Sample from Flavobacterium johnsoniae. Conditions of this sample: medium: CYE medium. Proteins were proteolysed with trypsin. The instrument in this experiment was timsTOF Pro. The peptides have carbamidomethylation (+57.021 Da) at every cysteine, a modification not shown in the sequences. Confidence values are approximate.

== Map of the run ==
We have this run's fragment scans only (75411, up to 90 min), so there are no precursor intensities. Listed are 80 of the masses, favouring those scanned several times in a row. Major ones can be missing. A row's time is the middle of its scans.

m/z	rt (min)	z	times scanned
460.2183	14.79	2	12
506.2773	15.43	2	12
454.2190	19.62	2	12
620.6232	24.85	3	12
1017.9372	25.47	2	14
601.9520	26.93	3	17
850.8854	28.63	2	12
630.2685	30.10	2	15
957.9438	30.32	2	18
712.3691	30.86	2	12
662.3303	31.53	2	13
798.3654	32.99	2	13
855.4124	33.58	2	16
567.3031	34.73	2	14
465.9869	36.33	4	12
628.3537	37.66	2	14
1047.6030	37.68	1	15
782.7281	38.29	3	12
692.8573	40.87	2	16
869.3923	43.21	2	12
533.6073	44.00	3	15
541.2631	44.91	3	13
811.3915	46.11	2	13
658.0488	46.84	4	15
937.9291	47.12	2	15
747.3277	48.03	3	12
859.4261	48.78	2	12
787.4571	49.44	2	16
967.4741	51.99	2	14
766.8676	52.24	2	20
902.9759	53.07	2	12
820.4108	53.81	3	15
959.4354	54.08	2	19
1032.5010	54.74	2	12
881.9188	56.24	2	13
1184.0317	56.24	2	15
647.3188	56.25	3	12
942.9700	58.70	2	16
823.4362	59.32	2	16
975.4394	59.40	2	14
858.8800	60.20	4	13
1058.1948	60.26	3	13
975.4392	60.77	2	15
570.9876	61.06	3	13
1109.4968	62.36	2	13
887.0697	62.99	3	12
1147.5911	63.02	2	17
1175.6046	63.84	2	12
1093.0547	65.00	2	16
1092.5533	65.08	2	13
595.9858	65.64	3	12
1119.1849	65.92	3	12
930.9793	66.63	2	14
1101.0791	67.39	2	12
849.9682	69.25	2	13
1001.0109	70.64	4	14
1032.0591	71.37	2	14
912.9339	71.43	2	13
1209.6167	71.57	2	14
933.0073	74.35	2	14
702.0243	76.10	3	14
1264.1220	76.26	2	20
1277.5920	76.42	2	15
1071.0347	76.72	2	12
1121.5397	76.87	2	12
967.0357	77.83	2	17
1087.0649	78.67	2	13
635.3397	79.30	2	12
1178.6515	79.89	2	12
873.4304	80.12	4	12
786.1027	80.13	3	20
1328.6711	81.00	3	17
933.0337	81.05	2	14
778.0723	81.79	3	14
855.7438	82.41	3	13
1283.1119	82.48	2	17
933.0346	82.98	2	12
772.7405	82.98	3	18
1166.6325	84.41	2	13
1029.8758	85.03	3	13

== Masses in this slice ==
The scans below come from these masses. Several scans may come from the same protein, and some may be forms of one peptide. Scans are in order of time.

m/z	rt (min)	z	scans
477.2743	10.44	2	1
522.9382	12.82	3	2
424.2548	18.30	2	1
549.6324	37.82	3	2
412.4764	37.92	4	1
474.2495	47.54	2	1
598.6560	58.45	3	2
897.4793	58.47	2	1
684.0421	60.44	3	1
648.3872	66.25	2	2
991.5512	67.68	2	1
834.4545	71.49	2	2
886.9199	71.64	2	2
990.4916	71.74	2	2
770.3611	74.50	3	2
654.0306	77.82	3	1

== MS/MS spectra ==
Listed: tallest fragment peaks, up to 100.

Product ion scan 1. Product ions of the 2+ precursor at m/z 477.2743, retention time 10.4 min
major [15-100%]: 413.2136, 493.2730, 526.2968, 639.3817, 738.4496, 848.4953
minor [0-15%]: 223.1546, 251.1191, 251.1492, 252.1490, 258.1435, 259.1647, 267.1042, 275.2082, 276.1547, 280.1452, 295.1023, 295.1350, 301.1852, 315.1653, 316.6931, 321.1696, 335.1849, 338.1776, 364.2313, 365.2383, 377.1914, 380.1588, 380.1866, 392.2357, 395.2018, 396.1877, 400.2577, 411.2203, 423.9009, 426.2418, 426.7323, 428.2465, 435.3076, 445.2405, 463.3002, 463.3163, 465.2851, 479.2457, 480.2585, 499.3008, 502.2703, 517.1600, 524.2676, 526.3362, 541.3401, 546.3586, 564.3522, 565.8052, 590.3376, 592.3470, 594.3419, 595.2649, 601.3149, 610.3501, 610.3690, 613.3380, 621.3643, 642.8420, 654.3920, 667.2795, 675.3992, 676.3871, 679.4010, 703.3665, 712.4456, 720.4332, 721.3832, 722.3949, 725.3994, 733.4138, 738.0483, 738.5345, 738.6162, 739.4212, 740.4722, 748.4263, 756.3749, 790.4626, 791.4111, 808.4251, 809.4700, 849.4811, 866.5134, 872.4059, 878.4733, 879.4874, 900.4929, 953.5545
Plausible peptides: {"SQVIIHEK": 0.99}
From: AAA ATPase, central domain protein (Fjoh_3059, A5FFF0)
Peaks accounted for: 223.1546 = int IH-CO | 251.1492 = int IH | 258.1435 = y(2)-H2O | 276.1547 = y(2) | 315.1653 = b(3) | 364.2313 = int IIH | 395.2018 = y(3)-H2O | 396.1877 = y(3)-NH3 | 400.2577 = a(4) | 411.2203 = b(4)-NH3 | 413.2136 = y(3) | 428.2465 = b(4) | 463.3002 = int VIIH | 493.2730 = int IIHE | 526.2968 = y(4) | 639.3817 = y(5) | 720.4332 = y(6)-H2O | 738.4496 = y(6) | 848.4953 = y(7)-H2O | 849.4811 = y(7)-NH3 | 866.5134 = y(7)

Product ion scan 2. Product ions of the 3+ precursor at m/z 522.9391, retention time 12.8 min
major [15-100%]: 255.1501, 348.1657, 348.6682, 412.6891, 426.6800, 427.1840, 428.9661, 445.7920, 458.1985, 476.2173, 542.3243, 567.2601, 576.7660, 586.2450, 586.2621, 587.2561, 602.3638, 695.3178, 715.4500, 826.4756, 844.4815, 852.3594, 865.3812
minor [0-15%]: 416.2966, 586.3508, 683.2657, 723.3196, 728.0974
Plausible peptides: {"ARDDQHELGELKR": 0.99}
From: AAA ATPase, central domain protein (Fjoh_3059, A5FFF0)
Peaks accounted for: 416.2966 = y(3) | 426.6800 = b(7)(2+) | 458.1985 = b(4) | 567.2601 = b(10)-H2O(2+) | 586.2621 = b(5) | 602.3638 = y(5) | 695.3178 = a(6) | 715.4500 = y(6) | 723.3196 = b(6) | 826.4756 = y(7)-H2O | 844.4815 = y(7) | 852.3594 = b(7)

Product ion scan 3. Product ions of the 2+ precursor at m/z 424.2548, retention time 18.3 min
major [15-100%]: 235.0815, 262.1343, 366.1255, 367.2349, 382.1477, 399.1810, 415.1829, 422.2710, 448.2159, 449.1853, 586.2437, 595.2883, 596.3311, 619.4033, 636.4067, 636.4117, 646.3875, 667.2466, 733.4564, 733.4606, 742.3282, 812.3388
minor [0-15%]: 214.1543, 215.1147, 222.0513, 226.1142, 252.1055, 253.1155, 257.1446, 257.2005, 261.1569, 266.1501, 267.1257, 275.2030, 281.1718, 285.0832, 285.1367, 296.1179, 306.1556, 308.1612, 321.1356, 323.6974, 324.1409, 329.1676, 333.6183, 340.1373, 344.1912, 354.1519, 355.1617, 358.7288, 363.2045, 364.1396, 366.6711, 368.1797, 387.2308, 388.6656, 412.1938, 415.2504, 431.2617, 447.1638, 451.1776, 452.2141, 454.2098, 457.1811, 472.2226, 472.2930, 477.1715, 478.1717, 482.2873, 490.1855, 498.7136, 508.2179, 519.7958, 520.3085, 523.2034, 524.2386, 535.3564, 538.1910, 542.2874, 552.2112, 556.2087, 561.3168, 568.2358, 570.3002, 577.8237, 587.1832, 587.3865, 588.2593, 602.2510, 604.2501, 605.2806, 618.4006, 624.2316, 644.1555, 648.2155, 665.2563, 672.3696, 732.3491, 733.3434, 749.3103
Plausible peptides: {"GGPTLFKK": 0.80}
From: Hypothetical lipoprotein (Fjoh_2621, A5FGL7), if the peptide is right
Peaks accounted for: 275.2030 = y(2) | 367.2349 = y(6)(2+) | 387.2308 = y(7)-NH3(2+) | 415.2504 = prec-H2O(2+) | 422.2710 = y(3) | 535.3564 = y(4) | 618.4006 = y(5)-H2O | 636.4067 = y(5) | 733.4606 = y(6)

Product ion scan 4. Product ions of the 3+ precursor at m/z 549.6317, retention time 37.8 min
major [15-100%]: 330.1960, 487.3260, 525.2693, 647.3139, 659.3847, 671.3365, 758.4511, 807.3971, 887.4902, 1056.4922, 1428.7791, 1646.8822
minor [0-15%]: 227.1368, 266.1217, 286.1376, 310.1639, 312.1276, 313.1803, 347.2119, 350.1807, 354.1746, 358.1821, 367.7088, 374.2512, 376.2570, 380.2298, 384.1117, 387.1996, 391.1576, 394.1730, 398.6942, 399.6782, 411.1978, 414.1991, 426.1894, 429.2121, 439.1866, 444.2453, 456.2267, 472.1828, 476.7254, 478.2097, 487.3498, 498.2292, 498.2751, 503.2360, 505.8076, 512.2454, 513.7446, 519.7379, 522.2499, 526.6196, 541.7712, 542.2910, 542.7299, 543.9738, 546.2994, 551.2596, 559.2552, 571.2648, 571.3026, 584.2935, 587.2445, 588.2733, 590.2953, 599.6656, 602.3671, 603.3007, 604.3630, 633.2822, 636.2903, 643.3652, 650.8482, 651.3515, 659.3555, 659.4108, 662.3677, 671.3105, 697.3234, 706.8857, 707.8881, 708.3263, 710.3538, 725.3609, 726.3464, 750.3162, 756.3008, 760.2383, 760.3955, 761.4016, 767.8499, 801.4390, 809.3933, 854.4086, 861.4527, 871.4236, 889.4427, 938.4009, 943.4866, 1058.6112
Plausible peptides: {"AFKENGIEVGDIAKR": 0.99}
From: Glycine dehydrogenase (decarboxylating) (gcvP, A5FMT0)
Peaks accounted for: 286.1376 = int EVG | 330.1960 = y(6)(2+) | 347.2119 = b(3) | 374.2512 = y(3) | 414.1991 = int ENGI | 429.2121 = int KENG | 444.2453 = y(8)(2+) | 590.2953 = b(5) | 602.3671 = y(5) | 647.3139 = b(6) | 650.8482 = y(12)(2+) | 659.3847 = y(6) | 758.4511 = y(7) | 760.3955 = b(7) | 861.4527 = a(8) | 871.4236 = b(8)-H2O | 887.4902 = y(8) | 889.4427 = b(8) | 1428.7791 = y(13) | 1646.8822 = prec

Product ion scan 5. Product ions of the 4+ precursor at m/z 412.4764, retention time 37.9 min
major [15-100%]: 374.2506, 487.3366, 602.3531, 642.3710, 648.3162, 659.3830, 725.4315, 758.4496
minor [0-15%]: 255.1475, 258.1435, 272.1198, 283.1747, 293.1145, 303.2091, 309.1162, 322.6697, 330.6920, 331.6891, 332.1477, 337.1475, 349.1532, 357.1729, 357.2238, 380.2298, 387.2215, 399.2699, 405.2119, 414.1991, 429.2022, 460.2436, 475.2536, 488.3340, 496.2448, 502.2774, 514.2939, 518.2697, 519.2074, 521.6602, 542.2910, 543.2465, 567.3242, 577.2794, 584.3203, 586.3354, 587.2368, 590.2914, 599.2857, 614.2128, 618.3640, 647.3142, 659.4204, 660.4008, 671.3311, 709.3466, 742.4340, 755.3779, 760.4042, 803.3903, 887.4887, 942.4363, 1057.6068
The same neutral mass as scan 4, at another charge and at about the same time. Recurring here: scan 4's b(5), b(6), b(7), y(3), y(5), y(6), y(7) and y(8).
Plausible peptides: {"AFKENGIEVGDIAKR": 0.99}
From: Glycine dehydrogenase (decarboxylating) (gcvP, A5FMT0)
Peaks accounted for: 303.2091 = y(2) | 357.2238 = y(3)-NH3 | 374.2506 = y(3) | 405.2119 = int FKE | 414.1991 = int ENGI | 487.3366 = y(4) | 586.3354 = y(11)(2+) | 590.2914 = b(5) | 602.3531 = y(5) | 647.3142 = b(6) | 659.3830 = y(6) | 758.4496 = y(7) | 760.4042 = b(7) | 887.4887 = y(8) | 1057.6068 = y(10)

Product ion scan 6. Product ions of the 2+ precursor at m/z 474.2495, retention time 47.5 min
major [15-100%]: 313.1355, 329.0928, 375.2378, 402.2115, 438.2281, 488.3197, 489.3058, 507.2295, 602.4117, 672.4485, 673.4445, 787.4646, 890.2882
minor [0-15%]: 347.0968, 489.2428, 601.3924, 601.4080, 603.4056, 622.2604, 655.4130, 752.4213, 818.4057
Plausible peptides: {"CDALISIR": 0.99}
From: Glycine dehydrogenase (decarboxylating) (gcvP, A5FMT0)
Peaks accounted for: 329.0928 = b(3)-H2O | 347.0968 = b(3) | 375.2378 = y(3) | 488.3197 = y(4) | 601.4080 = y(5) | 655.4130 = y(6)-NH3 | 672.4485 = y(6) | 787.4646 = y(7)

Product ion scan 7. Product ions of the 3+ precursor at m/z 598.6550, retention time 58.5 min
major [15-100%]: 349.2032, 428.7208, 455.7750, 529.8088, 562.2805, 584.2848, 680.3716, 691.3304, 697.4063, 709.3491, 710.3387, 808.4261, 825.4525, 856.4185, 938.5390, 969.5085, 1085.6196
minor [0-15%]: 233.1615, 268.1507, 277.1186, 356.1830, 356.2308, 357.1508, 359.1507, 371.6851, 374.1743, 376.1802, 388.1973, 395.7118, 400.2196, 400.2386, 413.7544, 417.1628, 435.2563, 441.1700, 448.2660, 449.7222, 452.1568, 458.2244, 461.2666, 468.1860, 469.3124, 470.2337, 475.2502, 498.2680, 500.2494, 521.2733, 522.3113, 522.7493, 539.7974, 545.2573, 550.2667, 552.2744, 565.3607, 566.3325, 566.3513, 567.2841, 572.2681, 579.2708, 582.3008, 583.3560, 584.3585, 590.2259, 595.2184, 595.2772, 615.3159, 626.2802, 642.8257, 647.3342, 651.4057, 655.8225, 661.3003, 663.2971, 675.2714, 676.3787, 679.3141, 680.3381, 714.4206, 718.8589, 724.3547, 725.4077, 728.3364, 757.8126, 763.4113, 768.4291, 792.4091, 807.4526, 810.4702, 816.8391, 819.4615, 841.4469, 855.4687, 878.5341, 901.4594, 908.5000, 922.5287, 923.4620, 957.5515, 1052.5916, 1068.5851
Plausible peptides: {"IKVQNNQLFFSVDNK": 0.99}
From: Hypothetical lipoprotein (Fjoh_2621, A5FGL7)
Peaks accounted for: 349.2032 = b(6)(2+) | 356.2308 = int KVQ | 357.1508 = int QNN | 359.1507 = y(3)-NH3 | 376.1802 = y(3) | 458.2244 = y(4)-NH3 | 461.2666 = b(8)-NH3(2+) | 469.3124 = b(4) | 470.2337 = int NNQL | 475.2502 = y(4) | 545.2573 = y(5)-NH3 | 562.2805 = y(5) | 566.3325 = b(5)-NH3 | 583.3560 = b(5) | 680.3716 = b(6)-NH3 | 691.3304 = y(6)-H2O | 697.4063 = b(6) | 709.3491 = y(6) | 807.4526 = b(7)-H2O | 808.4261 = b(7)-NH3 | 825.4525 = b(7) | 856.4185 = y(7) | 938.5390 = b(8) | 969.5085 = y(8) | 1068.5851 = b(9)-NH3 | 1085.6196 = b(9)

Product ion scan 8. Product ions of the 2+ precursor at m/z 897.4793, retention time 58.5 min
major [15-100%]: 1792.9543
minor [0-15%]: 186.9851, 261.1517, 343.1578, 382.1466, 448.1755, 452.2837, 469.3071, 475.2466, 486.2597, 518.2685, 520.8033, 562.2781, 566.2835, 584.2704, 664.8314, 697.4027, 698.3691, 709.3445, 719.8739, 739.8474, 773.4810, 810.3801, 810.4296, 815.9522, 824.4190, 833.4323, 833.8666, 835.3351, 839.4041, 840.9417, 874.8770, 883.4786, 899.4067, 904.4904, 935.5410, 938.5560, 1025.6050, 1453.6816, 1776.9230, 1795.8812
The same neutral mass as scan 7, at another charge and at about the same time. Shared peaks include that scan's b(4), b(6), b(8), y(4), y(5) and y(6).
Plausible peptides: {"IKVQNNQLFFSVDNK": 0.90}
From: Hypothetical lipoprotein (Fjoh_2621, A5FGL7)
Peaks accounted for: 261.1517 = y(2) | 452.2837 = b(4)-NH3 | 469.3071 = b(4) | 475.2466 = y(4) | 562.2781 = y(5) | 697.4027 = b(6) | 709.3445 = y(6) | 824.4190 = b(14)(2+) | 839.4041 = y(7)-NH3 | 840.9417 = y(14)(2+) | 938.5560 = b(8) | 1453.6816 = y(12)

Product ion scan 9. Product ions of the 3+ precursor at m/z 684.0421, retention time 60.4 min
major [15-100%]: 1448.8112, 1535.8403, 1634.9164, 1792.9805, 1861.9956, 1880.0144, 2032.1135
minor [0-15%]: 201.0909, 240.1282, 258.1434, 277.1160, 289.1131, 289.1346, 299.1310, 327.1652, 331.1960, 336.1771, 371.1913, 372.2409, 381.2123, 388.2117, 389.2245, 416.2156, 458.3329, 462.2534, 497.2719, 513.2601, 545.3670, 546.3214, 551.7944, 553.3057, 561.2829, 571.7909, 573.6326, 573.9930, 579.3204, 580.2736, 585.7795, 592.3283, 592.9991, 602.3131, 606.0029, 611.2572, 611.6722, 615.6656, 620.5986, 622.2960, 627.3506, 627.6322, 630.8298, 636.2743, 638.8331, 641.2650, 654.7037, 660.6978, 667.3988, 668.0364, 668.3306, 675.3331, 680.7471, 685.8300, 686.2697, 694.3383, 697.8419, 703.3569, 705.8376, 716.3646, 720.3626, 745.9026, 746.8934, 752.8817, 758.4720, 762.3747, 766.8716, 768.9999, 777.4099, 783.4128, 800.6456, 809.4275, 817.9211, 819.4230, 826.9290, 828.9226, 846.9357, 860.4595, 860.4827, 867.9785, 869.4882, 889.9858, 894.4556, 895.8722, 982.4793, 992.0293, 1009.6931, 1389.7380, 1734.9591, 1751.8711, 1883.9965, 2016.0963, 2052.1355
Plausible peptides: not identified

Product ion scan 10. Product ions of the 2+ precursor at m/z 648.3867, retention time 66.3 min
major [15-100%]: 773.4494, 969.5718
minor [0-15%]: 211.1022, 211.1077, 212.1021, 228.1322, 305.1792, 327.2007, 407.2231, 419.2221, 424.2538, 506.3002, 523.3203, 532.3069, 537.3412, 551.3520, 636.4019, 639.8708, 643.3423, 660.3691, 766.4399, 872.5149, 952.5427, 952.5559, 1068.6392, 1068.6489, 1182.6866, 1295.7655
Plausible peptides: {"LNVPVIQINTGK": 0.99}
From: Hydrogenase accessory protein HypB (Fjoh_3904, A5FD02)
Peaks accounted for: 211.1077 = b(2)-NH3 | 228.1322 = b(2) | 305.1792 = y(3) | 327.2007 = b(3) | 407.2231 = b(4)-NH3 | 419.2221 = y(4) | 424.2538 = b(4) | 506.3002 = b(5)-NH3 | 523.3203 = b(5) | 532.3069 = y(5) | 551.3520 = int PVIQI | 636.4019 = b(6) | 639.8708 = prec-NH3(2+) | 643.3423 = y(6)-NH3 | 660.3691 = y(6) | 773.4494 = y(7) | 872.5149 = y(8) | 952.5427 = y(9)-NH3 | 969.5718 = y(9) | 1068.6392 = y(10) | 1182.6866 = y(11) | 1295.7655 = prec

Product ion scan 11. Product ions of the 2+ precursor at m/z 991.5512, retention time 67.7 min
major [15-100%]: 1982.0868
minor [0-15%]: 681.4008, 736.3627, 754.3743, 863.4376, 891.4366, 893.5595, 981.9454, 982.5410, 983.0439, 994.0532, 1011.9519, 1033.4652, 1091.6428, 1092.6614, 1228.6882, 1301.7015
Plausible peptides: {"SYIGLGYHPTIVPAPIQR": 0.60}
From: Glycine dehydrogenase (decarboxylating) (gcvP, A5FMT0), if the peptide is right
Peaks accounted for: 681.4008 = y(6) | 736.3627 = b(7)-H2O | 754.3743 = b(7) | 863.4376 = a(8) | 891.4366 = b(8) | 893.5595 = y(8) | 982.5410 = prec-H2O(2+) | 983.0439 = prec-NH3(2+) | 1091.6428 = y(10) | 1301.7015 = b(12) | 1982.0868 = prec

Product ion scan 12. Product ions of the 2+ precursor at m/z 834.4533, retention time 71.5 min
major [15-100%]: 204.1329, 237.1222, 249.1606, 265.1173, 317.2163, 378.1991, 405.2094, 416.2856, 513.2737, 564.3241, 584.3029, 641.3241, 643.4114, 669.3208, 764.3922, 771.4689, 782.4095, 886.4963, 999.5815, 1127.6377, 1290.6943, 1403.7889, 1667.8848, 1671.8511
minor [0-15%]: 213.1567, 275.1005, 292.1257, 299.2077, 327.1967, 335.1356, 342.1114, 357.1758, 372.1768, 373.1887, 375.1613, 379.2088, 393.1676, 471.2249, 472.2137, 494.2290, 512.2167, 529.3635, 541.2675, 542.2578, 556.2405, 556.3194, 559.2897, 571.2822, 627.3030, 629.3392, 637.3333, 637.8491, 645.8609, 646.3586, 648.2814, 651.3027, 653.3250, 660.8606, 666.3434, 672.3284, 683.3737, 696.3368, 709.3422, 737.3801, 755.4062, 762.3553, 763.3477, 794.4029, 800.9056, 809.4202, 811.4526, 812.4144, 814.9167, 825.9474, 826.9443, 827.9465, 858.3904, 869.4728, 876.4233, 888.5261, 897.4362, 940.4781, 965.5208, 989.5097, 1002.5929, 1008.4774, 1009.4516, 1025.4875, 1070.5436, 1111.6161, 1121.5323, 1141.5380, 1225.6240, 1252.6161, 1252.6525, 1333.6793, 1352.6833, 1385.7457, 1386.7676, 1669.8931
Plausible peptides: {"TYLYQIDQNIVIGK": 0.99}
From: Hypothetical lipoprotein (Fjoh_2621, A5FGL7)
Peaks accounted for: 204.1329 = y(2) | 237.1222 = a(2) | 265.1173 = b(2) | 292.1257 = int YQ | 299.2077 = y(3)-H2O | 317.2163 = y(3) | 357.1758 = int QID | 378.1991 = b(3) | 405.2094 = int LYQ | 416.2856 = y(4) | 529.3635 = y(5) | 541.2675 = b(4) | 564.3241 = y(10)(2+) | 637.3333 = y(11)-NH3(2+) | 641.3241 = a(5) | 643.4114 = y(6) | 645.8609 = y(11)(2+) | 646.3586 = y(11)(2+) 13C | 651.3027 = b(5)-H2O | 669.3208 = b(5) | 764.3922 = b(6)-H2O | 771.4689 = y(7) | 782.4095 = b(6) | 825.9474 = prec-NH3(2+) | 869.4728 = y(8)-NH3 | 886.4963 = y(8) | 897.4362 = b(7) | 999.5815 = y(9) | 1008.4774 = b(8)-NH3 | 1025.4875 = b(8) | 1121.5323 = b(9)-H2O | 1127.6377 = y(10) | 1252.6161 = b(10) | 1290.6943 = y(11) | 1333.6793 = b(11)-H2O | 1386.7676 = y(12)-NH3 | 1403.7889 = y(12) | 1667.8848 = prec

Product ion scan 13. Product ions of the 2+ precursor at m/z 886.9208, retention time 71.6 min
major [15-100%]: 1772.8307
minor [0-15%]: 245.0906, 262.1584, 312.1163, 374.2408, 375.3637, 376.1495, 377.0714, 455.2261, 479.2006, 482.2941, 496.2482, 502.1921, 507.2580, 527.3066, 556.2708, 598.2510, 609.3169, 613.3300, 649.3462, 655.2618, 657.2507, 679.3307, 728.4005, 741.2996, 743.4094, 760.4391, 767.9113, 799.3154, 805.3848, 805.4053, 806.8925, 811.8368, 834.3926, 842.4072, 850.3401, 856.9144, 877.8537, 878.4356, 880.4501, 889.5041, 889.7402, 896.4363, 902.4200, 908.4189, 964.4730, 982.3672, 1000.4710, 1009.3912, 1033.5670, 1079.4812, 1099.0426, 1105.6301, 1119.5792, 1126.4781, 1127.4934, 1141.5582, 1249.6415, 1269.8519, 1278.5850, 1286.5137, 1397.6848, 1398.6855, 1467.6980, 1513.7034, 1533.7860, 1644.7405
Plausible peptides: {"YPDMFSGSQICIINK": 0.90}
From: Hydrogenase accessory protein HypB (Fjoh_3904, A5FD02)
Peaks accounted for: 374.2408 = y(3) | 376.1495 = b(3) | 741.2996 = b(6) | 743.4094 = y(6)-NH3 | 760.4391 = y(6) | 805.3848 = y(14)(2+) | 1119.5792 = y(10) | 1126.4781 = b(10) | 1286.5137 = b(11) | 1397.6848 = y(12) | 1772.8307 = prec

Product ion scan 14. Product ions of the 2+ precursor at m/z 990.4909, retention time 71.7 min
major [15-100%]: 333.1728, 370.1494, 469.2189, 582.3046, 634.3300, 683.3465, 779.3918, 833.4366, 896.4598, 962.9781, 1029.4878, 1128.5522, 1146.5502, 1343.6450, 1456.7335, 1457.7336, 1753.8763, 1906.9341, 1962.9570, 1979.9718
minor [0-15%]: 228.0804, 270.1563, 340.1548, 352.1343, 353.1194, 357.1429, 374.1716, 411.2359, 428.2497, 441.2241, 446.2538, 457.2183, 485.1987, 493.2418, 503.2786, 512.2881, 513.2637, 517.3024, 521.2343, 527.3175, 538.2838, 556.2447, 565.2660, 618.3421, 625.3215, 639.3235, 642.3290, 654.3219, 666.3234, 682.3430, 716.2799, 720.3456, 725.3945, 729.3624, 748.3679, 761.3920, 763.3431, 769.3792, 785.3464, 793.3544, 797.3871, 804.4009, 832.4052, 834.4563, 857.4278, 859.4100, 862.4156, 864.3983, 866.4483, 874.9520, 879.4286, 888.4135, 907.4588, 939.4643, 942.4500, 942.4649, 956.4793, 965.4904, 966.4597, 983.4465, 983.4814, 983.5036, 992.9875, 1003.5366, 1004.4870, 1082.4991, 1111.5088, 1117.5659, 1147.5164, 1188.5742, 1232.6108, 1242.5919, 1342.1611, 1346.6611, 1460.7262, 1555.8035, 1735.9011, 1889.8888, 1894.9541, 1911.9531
Plausible peptides: {"MIEFLNDNGISQTAIADK": 0.90}
From: AAA ATPase, central domain protein (Fjoh_3059, A5FFF0)
Peaks accounted for: 333.1728 = y(3) | 374.1716 = b(3) | 428.2497 = y(4)-H2O | 446.2538 = y(4) | 493.2418 = a(4) | 517.3024 = y(5) | 521.2343 = b(4) | 618.3421 = y(6) | 634.3300 = b(5) | 729.3624 = y(7)-NH3 | 748.3679 = b(6) | 833.4366 = y(8) | 859.4100 = y(16)-H2O(2+) | 1003.5366 = y(10) | 1117.5659 = y(11) | 1147.5164 = b(10) | 1232.6108 = y(12) | 1346.6611 = y(13) | 1979.9718 = prec

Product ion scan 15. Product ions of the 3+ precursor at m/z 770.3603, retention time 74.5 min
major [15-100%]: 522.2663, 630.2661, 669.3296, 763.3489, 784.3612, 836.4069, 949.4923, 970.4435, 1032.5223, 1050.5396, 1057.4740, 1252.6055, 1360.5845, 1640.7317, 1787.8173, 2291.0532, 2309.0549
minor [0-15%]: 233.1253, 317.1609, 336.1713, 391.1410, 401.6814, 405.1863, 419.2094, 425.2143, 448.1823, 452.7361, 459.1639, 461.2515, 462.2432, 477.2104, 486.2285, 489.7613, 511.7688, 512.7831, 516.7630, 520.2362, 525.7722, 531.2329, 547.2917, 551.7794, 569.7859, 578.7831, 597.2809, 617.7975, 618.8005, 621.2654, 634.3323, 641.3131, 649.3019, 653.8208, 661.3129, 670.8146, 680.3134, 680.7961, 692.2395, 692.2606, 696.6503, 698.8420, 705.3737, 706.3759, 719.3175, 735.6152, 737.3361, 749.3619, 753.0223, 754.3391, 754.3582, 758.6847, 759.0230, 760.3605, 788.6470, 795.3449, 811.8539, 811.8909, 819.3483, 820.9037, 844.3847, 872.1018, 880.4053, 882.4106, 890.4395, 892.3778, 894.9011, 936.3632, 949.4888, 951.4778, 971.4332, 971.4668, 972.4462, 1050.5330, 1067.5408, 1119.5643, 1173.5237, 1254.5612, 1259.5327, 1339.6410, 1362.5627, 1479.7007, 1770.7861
Plausible peptides: {"NAPHTLAMLTSDSWDFPYSR": 0.99}
From: Glycine dehydrogenase (decarboxylating) (gcvP, A5FMT0)
Peaks accounted for: 425.2143 = y(3) | 477.2104 = y(7)-NH3(2+) | 516.7630 = b(10)-H2O(2+) | 520.2362 = y(8)-H2O(2+) | 522.2663 = y(4) | 525.7722 = b(10)(2+) | 617.7975 = b(12)-H2O(2+) | 621.2654 = y(10)-H2O(2+) | 630.2661 = y(10)(2+) | 634.3323 = b(6) | 661.3129 = b(13)-H2O(2+) | 669.3296 = y(5) | 680.7961 = y(11)(2+) | 705.3737 = b(7) | 737.3361 = y(12)(2+) | 754.3582 = b(14)-H2O(2+) | 763.3489 = b(14)(2+) | 784.3612 = y(6) | 811.8539 = b(15)-H2O(2+) | 836.4069 = b(8) | 894.9011 = y(15)(2+) | 949.4923 = b(9) | 970.4435 = y(7) | 1032.5223 = b(10)-H2O | 1050.5396 = b(10) | 1057.4740 = y(8) | 1119.5643 = b(11)-H2O | 1252.6055 = b(12) | 1259.5327 = y(10) | 1339.6410 = b(13) | 1360.5845 = y(11) | 1640.7317 = b(15) | 1770.7861 = b(16)-NH3 | 1787.8173 = b(16) | 2309.0549 = prec

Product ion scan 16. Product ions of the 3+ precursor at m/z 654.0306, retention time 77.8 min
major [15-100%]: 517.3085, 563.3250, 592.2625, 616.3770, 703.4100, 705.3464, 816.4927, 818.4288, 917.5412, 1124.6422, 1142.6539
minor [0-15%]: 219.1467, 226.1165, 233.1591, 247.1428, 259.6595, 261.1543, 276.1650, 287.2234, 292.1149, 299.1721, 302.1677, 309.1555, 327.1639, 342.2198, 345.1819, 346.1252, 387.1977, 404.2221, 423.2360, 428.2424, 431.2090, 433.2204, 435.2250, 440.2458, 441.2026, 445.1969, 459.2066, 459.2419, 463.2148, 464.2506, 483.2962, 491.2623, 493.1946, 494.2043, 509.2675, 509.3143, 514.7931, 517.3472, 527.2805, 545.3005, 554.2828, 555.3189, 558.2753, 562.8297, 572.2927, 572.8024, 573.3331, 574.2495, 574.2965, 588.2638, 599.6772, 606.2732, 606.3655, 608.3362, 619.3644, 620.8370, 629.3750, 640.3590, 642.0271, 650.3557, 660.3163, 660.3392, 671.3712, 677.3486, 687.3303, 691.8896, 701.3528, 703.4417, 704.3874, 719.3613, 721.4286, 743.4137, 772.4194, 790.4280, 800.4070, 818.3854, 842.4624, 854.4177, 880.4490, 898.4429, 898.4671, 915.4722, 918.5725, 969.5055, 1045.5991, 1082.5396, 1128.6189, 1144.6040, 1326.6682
Plausible peptides: {"FVSEEILPQTLSVLQTR": 0.99}
From: Glycine dehydrogenase (decarboxylating) (gcvP, A5FMT0)
Peaks accounted for: 219.1467 = a(2) | 226.1165 = int PQ | 247.1428 = b(2) | 276.1650 = y(2) | 309.1555 = int PQT-H2O | 327.1639 = int PQT | 346.1252 = int SEE | 387.1977 = y(3)-NH3 | 404.2221 = y(3) | 435.2250 = a(4) | 459.2066 = int SEEI | 463.2148 = b(4) | 514.7931 = y(9)-NH3(2+) | 517.3085 = y(4) | 527.2805 = int PQTLS | 562.8297 = y(10)-H2O(2+) | 563.3250 = y(10)-NH3(2+) | 574.2495 = b(5)-H2O | 592.2625 = b(5) | 616.3770 = y(5) | 619.3644 = y(11)-H2O(2+) | 677.3486 = a(6) | 687.3303 = b(6)-H2O | 703.4100 = y(6) | 705.3464 = b(6) | 790.4280 = a(7) | 800.4070 = b(7)-H2O | 816.4927 = y(7) | 818.4288 = b(7) | 915.4722 = b(8) | 917.5412 = y(8) | 1045.5991 = y(9) | 1124.6422 = y(10)-H2O | 1142.6539 = y(10) | 1144.6040 = b(10)

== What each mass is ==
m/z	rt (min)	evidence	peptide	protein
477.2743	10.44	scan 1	SQVIIHEK	AAA ATPase, central domain protein (A5FFF0)
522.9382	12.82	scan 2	ARDDQHELGELKR	AAA ATPase, central domain protein (A5FFF0)
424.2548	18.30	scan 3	GGPTLFKK (uncertain)	Hypothetical lipoprotein (A5FGL7), if the peptide is right
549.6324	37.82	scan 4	AFKENGIEVGDIAKR	gcvP
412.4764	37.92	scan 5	AFKENGIEVGDIAKR	gcvP
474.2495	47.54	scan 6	CDALISIR	gcvP
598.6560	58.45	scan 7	IKVQNNQLFFSVDNK	Hypothetical lipoprotein (A5FGL7)
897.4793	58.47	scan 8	IKVQNNQLFFSVDNK	Hypothetical lipoprotein (A5FGL7)
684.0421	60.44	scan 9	no label	-
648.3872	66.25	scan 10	LNVPVIQINTGK	Hydrogenase accessory protein HypB (A5FD02)
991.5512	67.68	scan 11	SYIGLGYHPTIVPAPIQR (uncertain)	gcvP, if the peptide is right
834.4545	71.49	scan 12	TYLYQIDQNIVIGK	Hypothetical lipoprotein (A5FGL7)
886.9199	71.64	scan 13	YPDMFSGSQICIINK	Hydrogenase accessory protein HypB (A5FD02)
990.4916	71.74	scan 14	MIEFLNDNGISQTAIADK	AAA ATPase, central domain protein (A5FFF0)
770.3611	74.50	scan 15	NAPHTLAMLTSDSWDFPYSR	gcvP
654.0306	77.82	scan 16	FVSEEILPQTLSVLQTR	gcvP

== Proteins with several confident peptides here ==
- Scans 1, 2 and 14: 3 peptides of AAA ATPase, central domain protein (Fjoh_3059, A5FFF0). These scans cover residues 191-203, 299-306 and 332-349 of its 363 residues.
- Scans 4, 5, 6, 15 and 16: 4 peptides of Glycine dehydrogenase (decarboxylating) (gcvP, A5FMT0). These scans cover residues 170-186, 812-826, 862-869 and 886-905 of its 949 residues. Scan 11 may belong here too.
- Scans 7, 8 and 12: 2 peptides of Hypothetical lipoprotein (Fjoh_2621, A5FGL7). These scans cover residues 105-118 and 153-167 of its 203 residues. Scan 3 may belong here too.
- Scans 10 and 13: 2 peptides of Hydrogenase accessory protein HypB (Fjoh_3904, A5FD02). These scans cover residues 147-158 and 219-233 of its 284 residues.